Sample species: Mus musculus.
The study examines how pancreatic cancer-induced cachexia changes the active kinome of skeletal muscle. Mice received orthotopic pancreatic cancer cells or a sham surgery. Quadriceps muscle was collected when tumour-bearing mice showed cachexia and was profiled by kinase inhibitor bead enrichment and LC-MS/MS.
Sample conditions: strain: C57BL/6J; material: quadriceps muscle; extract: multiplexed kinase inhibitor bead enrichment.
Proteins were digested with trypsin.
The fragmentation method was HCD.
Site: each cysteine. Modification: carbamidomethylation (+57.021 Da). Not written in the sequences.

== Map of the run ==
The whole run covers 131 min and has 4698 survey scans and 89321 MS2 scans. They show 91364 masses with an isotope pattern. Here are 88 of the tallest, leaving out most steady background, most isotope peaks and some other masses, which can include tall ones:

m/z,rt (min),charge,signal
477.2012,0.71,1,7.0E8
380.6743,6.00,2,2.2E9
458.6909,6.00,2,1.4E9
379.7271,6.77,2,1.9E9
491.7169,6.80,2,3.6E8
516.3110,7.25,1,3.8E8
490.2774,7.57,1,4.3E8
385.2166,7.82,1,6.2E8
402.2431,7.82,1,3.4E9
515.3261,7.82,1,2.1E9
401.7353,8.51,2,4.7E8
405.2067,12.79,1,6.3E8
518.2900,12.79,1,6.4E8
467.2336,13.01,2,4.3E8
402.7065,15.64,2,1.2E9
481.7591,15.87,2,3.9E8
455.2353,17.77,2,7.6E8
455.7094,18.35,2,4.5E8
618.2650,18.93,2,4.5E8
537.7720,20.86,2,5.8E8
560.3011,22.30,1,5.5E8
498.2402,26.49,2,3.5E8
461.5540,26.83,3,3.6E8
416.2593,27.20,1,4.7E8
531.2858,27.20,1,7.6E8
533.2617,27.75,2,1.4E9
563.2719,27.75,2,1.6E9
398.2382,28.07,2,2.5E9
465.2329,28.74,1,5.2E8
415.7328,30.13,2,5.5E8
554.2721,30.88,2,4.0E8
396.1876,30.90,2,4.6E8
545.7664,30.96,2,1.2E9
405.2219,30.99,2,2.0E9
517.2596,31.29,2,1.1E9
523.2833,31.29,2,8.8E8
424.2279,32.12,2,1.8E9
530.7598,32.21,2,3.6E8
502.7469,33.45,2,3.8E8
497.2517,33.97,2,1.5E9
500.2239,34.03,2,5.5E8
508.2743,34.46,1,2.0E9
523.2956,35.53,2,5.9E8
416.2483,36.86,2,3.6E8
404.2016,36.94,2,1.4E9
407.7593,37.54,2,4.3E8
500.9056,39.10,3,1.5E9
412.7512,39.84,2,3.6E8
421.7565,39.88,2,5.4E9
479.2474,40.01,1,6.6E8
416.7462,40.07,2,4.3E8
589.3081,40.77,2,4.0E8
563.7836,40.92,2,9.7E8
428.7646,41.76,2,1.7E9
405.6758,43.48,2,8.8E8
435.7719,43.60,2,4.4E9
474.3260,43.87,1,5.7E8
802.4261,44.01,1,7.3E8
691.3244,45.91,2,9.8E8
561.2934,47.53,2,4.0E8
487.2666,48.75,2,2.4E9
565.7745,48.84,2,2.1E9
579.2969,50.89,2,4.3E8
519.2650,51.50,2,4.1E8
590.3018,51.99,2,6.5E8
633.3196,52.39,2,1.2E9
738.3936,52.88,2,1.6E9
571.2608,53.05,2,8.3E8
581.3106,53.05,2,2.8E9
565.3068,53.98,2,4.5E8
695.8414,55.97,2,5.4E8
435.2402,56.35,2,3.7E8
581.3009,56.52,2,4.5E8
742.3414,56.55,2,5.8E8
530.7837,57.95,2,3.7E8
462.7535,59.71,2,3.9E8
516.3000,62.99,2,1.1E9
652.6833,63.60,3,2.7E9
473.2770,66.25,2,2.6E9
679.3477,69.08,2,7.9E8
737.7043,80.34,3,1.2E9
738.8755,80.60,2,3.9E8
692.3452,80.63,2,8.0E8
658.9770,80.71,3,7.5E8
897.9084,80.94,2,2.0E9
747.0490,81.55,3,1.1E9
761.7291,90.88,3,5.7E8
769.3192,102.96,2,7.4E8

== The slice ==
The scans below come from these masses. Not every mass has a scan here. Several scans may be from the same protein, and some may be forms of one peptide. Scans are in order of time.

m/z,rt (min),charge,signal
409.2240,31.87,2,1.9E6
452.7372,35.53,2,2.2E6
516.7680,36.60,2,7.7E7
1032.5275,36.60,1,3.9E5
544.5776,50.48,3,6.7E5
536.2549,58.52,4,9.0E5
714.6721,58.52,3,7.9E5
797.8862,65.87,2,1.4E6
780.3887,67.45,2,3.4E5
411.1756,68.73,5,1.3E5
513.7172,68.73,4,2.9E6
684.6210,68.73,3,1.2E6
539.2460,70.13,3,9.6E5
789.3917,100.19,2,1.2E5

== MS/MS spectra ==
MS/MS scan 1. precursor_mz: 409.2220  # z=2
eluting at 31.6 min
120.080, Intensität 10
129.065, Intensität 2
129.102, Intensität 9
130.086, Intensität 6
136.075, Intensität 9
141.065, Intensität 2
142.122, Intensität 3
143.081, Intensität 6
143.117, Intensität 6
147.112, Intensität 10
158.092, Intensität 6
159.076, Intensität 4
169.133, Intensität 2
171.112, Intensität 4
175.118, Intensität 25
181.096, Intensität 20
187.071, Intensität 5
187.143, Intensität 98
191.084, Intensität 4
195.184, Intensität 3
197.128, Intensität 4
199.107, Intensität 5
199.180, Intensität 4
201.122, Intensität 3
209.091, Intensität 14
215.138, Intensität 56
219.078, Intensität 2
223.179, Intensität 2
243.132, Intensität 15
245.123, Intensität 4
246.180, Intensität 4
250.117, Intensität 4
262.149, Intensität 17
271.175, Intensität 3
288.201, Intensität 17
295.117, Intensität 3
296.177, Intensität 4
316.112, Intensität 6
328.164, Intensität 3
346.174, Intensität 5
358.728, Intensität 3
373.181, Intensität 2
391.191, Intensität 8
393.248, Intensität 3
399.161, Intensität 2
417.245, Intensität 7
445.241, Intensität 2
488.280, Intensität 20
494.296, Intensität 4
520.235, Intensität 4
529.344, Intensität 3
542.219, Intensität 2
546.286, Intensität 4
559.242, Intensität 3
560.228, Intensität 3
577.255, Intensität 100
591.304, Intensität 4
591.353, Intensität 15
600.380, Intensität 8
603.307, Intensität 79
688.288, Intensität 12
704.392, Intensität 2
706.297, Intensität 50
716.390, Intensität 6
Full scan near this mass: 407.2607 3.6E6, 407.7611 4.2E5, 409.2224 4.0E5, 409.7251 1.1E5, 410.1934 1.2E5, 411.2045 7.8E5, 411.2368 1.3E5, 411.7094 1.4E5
Top hit: TLDAEIR
Confidence: 0.99
Annotated peaks:
* 158.09 = y1-NH3
* 159.08 = int. DA-CO
* 175.12 = y1
* 187.07 = int. DA
* 187.14 = a2
* 197.13 = b2-H2O
* 215.14 = b2
* 243.13 = int. EI
* 271.18 = y2-NH3
* 288.20 = y2
* 316.11 = int. DAE
* 417.25 = y3
* 488.28 = y4
* 603.31 = y5
* 716.39 = y6

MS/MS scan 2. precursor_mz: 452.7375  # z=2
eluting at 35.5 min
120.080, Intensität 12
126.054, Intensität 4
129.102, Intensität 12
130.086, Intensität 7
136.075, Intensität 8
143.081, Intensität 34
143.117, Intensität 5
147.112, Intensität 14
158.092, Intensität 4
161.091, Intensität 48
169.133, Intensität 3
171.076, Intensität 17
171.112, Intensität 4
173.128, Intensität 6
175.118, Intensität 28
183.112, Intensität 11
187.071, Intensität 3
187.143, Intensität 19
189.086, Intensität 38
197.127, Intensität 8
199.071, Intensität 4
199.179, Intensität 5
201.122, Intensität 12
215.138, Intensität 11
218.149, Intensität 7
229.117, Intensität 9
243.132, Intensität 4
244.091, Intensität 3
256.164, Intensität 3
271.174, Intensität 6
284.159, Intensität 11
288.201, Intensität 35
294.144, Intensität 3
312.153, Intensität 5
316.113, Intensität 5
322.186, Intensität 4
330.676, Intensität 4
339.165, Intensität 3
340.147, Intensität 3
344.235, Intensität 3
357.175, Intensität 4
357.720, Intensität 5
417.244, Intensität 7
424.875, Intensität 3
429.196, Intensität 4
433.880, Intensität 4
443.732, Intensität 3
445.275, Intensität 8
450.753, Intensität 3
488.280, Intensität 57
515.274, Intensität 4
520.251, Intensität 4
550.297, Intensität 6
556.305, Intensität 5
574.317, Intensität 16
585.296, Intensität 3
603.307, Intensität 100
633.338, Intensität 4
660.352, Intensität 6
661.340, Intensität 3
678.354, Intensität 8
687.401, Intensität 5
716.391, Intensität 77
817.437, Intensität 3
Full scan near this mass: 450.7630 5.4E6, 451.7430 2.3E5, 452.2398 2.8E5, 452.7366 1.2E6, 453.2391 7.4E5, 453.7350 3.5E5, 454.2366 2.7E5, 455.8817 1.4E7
Against scan 1, this peptide measures about 87.03 Da heavier. Recurring here: scan 1's y1, y2, y3, y4, y5 and y6.
Top hit: STLDAEIR
Confidence: 0.99
Annotated peaks:
* 158.09 = y1-NH3
* 161.09 = a2
* 171.08 = b2-H2O
* 175.12 = y1
* 187.07 = int. DA
* 187.14 = int. TL-CO
* 189.09 = b2
* 197.13 = int. TL-H2O
* 201.12 = int. LD-CO
* 215.14 = int. TL
* 229.12 = int. LD
* 243.13 = int. EI
* 271.17 = y2-NH3
* 284.16 = b3-H2O
* 288.20 = y2
* 316.11 = int. DAE
* 417.24 = y3
* 429.20 = int. LDAE
* 443.73 = precursor-H2O++
* 488.28 = y4
* 585.30 = y5-H2O
* 603.31 = y5
* 716.39 = y6
* 817.44 = y7

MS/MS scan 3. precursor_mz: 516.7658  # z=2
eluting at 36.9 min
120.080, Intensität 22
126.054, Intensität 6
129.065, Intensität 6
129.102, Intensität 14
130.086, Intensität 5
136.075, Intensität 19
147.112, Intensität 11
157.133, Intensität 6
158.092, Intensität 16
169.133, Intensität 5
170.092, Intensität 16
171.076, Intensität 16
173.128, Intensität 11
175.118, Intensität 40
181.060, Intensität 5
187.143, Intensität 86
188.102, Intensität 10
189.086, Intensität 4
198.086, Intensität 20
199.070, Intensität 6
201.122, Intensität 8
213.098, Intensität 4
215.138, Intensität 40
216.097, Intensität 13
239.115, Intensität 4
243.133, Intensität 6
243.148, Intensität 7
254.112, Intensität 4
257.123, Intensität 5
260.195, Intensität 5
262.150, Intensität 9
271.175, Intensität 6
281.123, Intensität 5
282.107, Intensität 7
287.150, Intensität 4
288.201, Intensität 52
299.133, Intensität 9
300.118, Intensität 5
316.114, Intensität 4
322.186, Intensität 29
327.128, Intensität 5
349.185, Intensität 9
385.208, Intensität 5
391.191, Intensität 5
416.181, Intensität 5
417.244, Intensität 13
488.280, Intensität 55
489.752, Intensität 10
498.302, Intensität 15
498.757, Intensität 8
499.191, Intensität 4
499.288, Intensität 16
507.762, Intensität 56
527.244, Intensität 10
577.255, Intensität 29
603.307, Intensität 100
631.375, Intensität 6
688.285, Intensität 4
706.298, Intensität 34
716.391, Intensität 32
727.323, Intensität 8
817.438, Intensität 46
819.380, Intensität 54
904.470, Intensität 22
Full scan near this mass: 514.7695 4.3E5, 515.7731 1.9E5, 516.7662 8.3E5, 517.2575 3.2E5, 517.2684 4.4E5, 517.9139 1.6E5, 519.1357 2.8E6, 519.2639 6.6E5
Against scan 2, this peptide measures about 128.06 Da heavier. Shared peaks include that scan's y1, y2, y3, y4, y5, y6 and y7.
Top hit: QSTLDAEIR
Confidence: 0.99
Annotated peaks:
* 158.09 = y1-NH3
* 171.08 = int. ST-H2O
* 175.12 = y1
* 187.14 = int. TL-CO
* 188.10 = a2
* 189.09 = int. ST
* 198.09 = b2-H2O
* 199.07 = b2-NH3
* 215.14 = int. TL
* 216.10 = b2
* 243.13 = int. EI
* 271.18 = y2-NH3
* 288.20 = y2
* 299.13 = b3-H2O
* 300.12 = b3-NH3
* 316.11 = int. DAE
* 417.24 = y3
* 488.28 = y4
* 507.76 = precursor-H2O++
* 527.24 = b5-H2O
* 603.31 = y5
* 716.39 = y6
* 727.32 = b7-H2O
* 817.44 = y7
* 904.47 = y8

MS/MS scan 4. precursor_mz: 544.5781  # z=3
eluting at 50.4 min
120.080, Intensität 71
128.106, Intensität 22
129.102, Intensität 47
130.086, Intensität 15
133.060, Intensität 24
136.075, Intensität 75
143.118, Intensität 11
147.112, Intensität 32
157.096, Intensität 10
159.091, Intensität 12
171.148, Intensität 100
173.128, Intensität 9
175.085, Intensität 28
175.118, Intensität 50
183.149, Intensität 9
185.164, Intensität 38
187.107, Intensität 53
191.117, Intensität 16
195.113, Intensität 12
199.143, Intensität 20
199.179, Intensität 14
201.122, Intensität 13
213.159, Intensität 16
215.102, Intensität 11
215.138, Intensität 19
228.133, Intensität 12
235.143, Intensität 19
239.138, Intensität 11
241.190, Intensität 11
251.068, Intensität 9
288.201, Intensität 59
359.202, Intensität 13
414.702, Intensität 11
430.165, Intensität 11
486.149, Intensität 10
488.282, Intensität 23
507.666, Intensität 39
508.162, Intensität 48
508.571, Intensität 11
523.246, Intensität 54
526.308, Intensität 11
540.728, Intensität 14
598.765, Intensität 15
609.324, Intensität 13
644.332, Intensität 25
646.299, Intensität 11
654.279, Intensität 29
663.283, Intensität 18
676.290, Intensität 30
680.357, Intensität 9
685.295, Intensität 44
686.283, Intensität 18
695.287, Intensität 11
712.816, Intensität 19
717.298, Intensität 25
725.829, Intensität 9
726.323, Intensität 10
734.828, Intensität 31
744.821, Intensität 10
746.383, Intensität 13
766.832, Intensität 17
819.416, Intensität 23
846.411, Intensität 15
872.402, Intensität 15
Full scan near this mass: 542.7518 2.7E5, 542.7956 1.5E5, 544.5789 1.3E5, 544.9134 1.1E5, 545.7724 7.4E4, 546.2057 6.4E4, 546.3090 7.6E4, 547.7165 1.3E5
Top hit: VVESM[+15.9949]QSTLDAEIR plus a calcium ion in place of two protons (+37.947 Da), site not determined
Confidence: 0.35
Annotated peaks:
* 171.15 = a2
* 175.12 = y1
* 199.14 = b2
* 288.20 = y2
* 488.28 = y4
* 523.25 = precursor-CH4SO+++
* 685.30 = y12-CH4SO++
* 717.30 = y12++
* 734.83 = y13-CH4SO++
* 766.83 = y13++

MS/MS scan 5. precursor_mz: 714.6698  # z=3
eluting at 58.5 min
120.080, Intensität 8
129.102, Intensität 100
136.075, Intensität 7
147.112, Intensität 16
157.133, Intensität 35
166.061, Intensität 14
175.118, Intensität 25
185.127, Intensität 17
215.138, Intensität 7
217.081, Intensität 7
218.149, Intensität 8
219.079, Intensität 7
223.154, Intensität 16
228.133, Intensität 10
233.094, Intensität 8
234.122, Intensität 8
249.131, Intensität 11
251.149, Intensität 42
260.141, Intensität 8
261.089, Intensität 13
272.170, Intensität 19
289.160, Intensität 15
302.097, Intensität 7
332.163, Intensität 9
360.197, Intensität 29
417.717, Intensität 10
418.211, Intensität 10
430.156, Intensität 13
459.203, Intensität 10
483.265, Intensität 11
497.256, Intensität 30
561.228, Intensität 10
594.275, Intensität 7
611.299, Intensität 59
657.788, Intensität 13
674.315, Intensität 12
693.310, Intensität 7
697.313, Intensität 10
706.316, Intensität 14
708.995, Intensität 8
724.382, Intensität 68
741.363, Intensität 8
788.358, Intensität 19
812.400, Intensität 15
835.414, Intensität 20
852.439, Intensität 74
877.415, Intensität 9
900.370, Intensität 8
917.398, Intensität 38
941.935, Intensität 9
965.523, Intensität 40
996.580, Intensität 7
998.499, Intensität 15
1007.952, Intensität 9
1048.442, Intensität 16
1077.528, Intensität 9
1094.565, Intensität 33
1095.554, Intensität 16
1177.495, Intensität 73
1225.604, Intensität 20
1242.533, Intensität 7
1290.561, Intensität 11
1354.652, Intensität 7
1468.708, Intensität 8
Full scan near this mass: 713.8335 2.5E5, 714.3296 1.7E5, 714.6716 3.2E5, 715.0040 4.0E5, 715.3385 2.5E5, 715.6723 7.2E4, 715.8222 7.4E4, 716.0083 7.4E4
Top hit: KMEGDLNEMEIQLNHANR
Confidence: 0.99
Annotated peaks:
* 175.12 = y1
* 228.13 = int. LN
* 233.09 = int. ME-CO
* 249.13 = y4++
* 260.14 = b2
* 261.09 = int. ME
* 289.16 = y2
* 302.10 = int. EGD
* 360.20 = y3
* 418.21 = y7-NH3++
* 459.20 = b8++
* 483.27 = y8++
* 497.26 = y4
* 561.23 = b5
* 594.28 = y5-NH3
* 611.30 = y5
* 674.32 = b6
* 709.00 = precursor-NH3+++
* 724.38 = y6
* 788.36 = b7
* 835.41 = y7-NH3
* 852.44 = y7
* 877.42 = y15++
* 900.37 = b8-NH3
* 917.40 = b8
* 941.94 = y16++
* 965.52 = y8
* 1048.44 = b9
* 1094.57 = y9
* 1225.60 = y10
* 1290.56 = b11
* 1354.65 = y11

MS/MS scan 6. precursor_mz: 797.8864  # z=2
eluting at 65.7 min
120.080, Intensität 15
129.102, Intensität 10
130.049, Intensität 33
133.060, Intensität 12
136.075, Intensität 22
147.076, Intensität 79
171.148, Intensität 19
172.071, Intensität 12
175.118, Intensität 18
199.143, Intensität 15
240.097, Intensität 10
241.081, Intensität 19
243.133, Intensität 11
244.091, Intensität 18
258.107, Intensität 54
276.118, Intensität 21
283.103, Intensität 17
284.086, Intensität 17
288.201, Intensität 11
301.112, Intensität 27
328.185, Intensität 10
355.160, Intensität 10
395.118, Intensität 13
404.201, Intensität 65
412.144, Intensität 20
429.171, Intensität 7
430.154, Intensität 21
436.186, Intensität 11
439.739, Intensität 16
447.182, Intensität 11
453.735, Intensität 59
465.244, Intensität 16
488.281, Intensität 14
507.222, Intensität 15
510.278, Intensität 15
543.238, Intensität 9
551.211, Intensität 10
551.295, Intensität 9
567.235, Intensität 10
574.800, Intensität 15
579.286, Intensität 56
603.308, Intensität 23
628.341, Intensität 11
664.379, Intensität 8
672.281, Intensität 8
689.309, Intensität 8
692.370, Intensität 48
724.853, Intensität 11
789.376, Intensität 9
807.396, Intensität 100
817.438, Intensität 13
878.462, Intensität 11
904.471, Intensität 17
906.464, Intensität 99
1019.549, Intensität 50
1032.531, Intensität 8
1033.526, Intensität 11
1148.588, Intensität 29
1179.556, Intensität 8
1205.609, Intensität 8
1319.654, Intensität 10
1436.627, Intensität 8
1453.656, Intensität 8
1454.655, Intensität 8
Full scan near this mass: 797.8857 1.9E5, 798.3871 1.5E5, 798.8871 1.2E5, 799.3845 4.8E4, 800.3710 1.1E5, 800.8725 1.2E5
Top hit: VVESM[+15.9949]QSTLDAEIR at M+1
Confidence: 0.90
Annotated peaks:
* 171.15 = a2
* 175.12 = y1
* 199.14 = b2
* 288.20 = y2
* 328.19 = b3
* 488.28 = y4
* 603.31 = y5
* 817.44 = y7
* 904.47 = y8
* 1032.53 = y9
* 1033.53 = y9 M+1
* 1179.56 = y10

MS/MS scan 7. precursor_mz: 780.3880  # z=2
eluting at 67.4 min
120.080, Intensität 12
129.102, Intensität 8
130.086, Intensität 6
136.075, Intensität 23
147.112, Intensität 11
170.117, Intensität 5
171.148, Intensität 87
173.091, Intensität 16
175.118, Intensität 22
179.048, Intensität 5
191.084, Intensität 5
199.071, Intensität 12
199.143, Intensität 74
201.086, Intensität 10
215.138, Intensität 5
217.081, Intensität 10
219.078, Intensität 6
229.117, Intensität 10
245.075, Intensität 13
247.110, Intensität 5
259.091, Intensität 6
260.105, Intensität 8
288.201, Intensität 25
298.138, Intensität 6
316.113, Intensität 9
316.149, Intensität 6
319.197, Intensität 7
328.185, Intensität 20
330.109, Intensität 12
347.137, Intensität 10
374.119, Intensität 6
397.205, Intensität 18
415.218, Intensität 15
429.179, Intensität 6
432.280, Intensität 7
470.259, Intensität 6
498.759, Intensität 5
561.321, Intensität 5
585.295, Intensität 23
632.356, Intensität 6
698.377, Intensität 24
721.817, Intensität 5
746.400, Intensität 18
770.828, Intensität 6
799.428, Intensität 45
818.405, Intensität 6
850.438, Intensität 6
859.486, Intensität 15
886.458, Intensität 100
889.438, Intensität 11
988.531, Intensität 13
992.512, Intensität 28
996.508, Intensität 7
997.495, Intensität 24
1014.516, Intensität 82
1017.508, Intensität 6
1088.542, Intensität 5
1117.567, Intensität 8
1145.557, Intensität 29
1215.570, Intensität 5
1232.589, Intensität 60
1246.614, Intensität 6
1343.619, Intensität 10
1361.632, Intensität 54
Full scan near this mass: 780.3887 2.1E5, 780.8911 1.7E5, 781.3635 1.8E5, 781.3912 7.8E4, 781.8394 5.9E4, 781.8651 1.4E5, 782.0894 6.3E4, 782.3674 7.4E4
Top hit: VVESMQSTLD[-18.0106]AEIR
Confidence: 0.70
Other possibilities: VVESMQSTLDAE[-18.0106]IR - 0.20
Annotated peaks, assuming the first:
* 171.15 = a2
* 173.09 = int. AE-CO
* 175.12 = y1
* 191.08 = int. SM-CO
* 199.07 = int. ES-H2O
* 199.14 = b2
* 201.09 = int. AE
* 215.14 = int. TL
* 217.08 = int. ES
* 219.08 = int. SM
* 229.12 = int. VE
* 260.11 = int. MQ
* 288.20 = y2
* 298.14 = int. VES-H2O
* 316.15 = int. VES
* 328.19 = b3
* 347.14 = int. SMQ
* 397.21 = b4-H2O
* 415.22 = b4
* 498.76 = y9-H2O++
* 585.30 = y5
* 698.38 = y6
* 799.43 = y7
* 886.46 = y8
* 996.51 = y9-H2O
* 997.50 = y9-NH3
* 1014.52 = y9
* 1145.56 = y10
* 1215.57 = y11-NH3
* 1232.59 = y11
* 1343.62 = y12-H2O
* 1361.63 = y12

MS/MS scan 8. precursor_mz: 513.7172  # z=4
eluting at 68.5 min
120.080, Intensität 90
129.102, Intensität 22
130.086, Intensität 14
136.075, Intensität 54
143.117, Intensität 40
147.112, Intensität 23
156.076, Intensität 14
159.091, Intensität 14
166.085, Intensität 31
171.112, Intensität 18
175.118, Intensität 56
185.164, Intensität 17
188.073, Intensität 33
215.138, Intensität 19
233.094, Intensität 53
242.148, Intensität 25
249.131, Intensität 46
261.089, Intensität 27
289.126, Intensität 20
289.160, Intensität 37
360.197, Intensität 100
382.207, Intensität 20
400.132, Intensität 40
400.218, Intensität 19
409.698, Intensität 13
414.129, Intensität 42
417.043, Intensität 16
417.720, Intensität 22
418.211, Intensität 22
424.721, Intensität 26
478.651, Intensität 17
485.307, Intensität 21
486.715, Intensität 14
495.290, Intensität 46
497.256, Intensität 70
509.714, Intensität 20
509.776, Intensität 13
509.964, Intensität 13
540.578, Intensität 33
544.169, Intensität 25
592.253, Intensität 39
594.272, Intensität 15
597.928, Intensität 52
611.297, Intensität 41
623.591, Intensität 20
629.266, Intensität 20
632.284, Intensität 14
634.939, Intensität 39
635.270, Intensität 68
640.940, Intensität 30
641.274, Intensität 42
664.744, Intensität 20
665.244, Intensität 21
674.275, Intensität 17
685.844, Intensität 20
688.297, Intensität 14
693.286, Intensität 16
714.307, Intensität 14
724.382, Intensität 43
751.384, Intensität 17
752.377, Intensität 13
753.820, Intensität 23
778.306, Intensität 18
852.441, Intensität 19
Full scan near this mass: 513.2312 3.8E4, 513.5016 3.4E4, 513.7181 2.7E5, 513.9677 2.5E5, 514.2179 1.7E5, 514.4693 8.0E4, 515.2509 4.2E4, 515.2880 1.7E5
Compared with scan 5, the neutral mass is about 90.15 Da lighter. Shared peaks include that scan's y1, y2, y3, y4, y4++, y5, y6 and y7.
Top hit: MEGDLNEMEIQLNHANR and a calcium ion in place of two protons (+37.947 Da), position not fixed by the fragments
Confidence: 0.90
Annotated peaks:
* 175.12 = y1
* 233.09 = a2
* 249.13 = y4++
* 261.09 = b2
* 289.16 = y2
* 360.20 = y3
* 418.21 = y7-NH3++
* 497.26 = y4
* 540.58 = y13+++
* 594.27 = y5-NH3
* 597.93 = y15+++
* 611.30 = y5
* 632.28 = y10++
* 640.94 = y16+++
* 641.27 = y16+++ M+1
* 724.38 = y6
* 753.82 = y12++
* 852.44 = y7

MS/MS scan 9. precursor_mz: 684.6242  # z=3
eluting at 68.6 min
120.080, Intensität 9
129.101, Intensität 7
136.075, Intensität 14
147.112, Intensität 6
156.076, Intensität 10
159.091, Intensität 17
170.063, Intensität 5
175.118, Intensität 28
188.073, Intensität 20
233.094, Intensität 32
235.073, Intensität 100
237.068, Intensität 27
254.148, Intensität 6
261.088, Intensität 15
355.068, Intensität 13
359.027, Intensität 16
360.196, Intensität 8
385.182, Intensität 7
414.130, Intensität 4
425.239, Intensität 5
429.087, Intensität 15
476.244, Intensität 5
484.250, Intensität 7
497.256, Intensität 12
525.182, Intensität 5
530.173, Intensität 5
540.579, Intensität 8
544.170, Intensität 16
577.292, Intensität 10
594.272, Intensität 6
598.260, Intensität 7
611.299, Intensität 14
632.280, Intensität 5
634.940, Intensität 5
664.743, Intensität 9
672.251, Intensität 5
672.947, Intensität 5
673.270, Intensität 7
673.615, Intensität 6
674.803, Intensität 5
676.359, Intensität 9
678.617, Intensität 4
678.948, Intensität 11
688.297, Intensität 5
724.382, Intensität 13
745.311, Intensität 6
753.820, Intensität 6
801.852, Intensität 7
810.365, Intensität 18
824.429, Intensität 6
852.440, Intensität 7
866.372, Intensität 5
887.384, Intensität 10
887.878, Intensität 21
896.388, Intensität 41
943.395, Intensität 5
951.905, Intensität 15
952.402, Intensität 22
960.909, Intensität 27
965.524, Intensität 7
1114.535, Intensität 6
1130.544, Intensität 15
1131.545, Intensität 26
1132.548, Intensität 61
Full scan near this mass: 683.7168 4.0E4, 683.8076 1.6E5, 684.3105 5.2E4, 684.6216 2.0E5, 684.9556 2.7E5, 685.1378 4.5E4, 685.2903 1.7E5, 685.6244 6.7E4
Top hit: not identified

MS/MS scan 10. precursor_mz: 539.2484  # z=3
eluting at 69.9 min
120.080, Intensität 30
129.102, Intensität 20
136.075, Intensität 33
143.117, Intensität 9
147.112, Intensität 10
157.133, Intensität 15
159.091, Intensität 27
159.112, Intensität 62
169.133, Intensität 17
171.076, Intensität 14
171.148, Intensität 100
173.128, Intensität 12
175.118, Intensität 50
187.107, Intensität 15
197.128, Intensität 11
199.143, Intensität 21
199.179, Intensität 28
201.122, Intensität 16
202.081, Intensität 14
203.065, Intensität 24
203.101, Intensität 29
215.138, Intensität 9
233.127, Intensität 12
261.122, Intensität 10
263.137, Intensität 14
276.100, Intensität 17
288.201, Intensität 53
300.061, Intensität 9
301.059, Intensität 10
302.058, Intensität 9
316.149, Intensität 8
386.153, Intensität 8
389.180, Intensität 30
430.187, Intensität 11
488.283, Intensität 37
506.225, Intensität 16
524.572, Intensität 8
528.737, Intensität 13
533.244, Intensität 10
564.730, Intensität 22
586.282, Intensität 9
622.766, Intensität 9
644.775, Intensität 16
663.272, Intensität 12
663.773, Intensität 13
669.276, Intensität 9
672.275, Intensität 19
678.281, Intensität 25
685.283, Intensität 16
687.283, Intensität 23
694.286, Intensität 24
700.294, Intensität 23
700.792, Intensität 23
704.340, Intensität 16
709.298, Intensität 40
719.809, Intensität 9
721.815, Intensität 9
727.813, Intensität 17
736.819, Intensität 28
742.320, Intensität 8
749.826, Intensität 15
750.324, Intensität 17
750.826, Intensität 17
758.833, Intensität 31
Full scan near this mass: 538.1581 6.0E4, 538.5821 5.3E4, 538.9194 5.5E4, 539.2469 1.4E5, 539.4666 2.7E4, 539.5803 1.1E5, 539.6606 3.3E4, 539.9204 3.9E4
Top hit: VVESMQSTLDAEIR plus a potassium ion in place of a proton (+37.956 Da), site not determined
Confidence: 0.40
Annotated peaks:
* 171.15 = a2
* 175.12 = y1
* 199.14 = b2
* 288.20 = y2
* 316.15 = int. VES
* 430.19 = y11+++
* 488.28 = y4
* 506.23 = y13+++
* 533.24 = precursor-H2O+++
* 644.78 = y11++
* 700.29 = y12-H2O++
* 700.79 = y12-NH3++
* 709.30 = y12++
* 749.83 = y13-H2O++
* 750.32 = y13-NH3++
* 750.83 = y13-NH3++ M+1
* 758.83 = y13++

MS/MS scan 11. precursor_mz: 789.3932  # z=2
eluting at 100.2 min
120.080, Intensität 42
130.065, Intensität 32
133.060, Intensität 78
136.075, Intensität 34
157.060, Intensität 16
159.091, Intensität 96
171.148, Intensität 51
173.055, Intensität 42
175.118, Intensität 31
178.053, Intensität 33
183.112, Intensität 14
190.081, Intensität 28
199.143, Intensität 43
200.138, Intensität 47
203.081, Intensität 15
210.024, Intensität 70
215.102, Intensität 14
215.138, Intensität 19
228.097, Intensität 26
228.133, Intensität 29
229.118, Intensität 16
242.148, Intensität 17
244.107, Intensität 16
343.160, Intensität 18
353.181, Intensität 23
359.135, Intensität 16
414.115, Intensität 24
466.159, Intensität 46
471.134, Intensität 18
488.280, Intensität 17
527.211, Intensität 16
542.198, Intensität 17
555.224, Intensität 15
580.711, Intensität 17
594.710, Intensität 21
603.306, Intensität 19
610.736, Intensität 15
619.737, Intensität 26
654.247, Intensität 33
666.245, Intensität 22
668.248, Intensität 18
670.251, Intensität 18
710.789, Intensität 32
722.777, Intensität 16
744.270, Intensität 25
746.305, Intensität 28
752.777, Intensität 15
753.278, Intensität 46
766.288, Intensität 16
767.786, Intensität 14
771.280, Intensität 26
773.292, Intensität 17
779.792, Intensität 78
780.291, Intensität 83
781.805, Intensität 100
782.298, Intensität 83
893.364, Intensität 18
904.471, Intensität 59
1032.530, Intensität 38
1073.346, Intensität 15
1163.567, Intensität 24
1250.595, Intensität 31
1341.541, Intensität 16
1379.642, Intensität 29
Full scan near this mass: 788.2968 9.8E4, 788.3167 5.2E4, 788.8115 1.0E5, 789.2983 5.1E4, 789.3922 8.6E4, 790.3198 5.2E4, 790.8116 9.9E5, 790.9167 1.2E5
Against scan 3, this peptide measures about 545.25 Da heavier. Recurring here: scan 3's y1, y4, y5 and y8.
Top hit: VVESMQSTLDAEIR
Confidence: 0.99
Annotated peaks:
* 171.15 = a2
* 175.12 = y1
* 199.14 = b2
* 488.28 = y4
* 603.31 = y5
* 904.47 = y8
* 1032.53 = y9
* 1163.57 = y10
* 1250.60 = y11
* 1379.64 = y12

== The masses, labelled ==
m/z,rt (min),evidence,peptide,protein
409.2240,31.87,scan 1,TLDAEIR,Myh4 (or a close relative)
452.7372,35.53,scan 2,STLDAEIR,Myh4 (or a close relative)
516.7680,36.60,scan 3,QSTLDAEIR,Myh4 (or a close relative)
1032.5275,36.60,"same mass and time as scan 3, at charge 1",QSTLDAEIR,Myh4 (or a close relative)
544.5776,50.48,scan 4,VVESM[+15.9949]QSTLDAEIR with a calcium ion in place of two protons (+37.947 Da); the site is not settled (only a guess),"Myh4 (or a close relative), if the peptide is right"
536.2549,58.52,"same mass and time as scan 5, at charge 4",KMEGDLNEMEIQLNHANR,Myh4 (or a close relative)
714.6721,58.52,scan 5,KMEGDLNEMEIQLNHANR,Myh4 (or a close relative)
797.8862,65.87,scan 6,VVESM[+15.9949]QSTLDAEIR at M+1,Myh4 (or a close relative)
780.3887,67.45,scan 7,VVESMQSTLD[-18.0106]AEIR (site uncertain),Myh4 (or a close relative)
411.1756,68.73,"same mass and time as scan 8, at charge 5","MEGDLNEMEIQLNHANR plus a calcium ion in place of two protons (+37.947 Da), site not determined",Myh4 (or a close relative)
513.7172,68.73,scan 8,"MEGDLNEMEIQLNHANR, carrying a calcium ion in place of two protons (+37.947 Da) at an undetermined site",Myh4 (or a close relative)
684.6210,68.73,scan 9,unknown,-
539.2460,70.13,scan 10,VVESMQSTLDAEIR with a potassium ion in place of a proton (+37.956 Da) (unlocalised) (only a guess),"Myh4 (or a close relative), if the peptide is right"
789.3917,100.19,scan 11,VVESMQSTLDAEIR,Myh4 (or a close relative)

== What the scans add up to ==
- Scans 1, 2, 3, 5, 6, 7, 8 and 11: 6 peptides of Myosin-4 (Myh4, Q5SX39). These scans cover residues 1597-1610 and 1621-1638 of its 1939 residues. Each could also come from a close relative. Scans 4 and 10 may belong here too.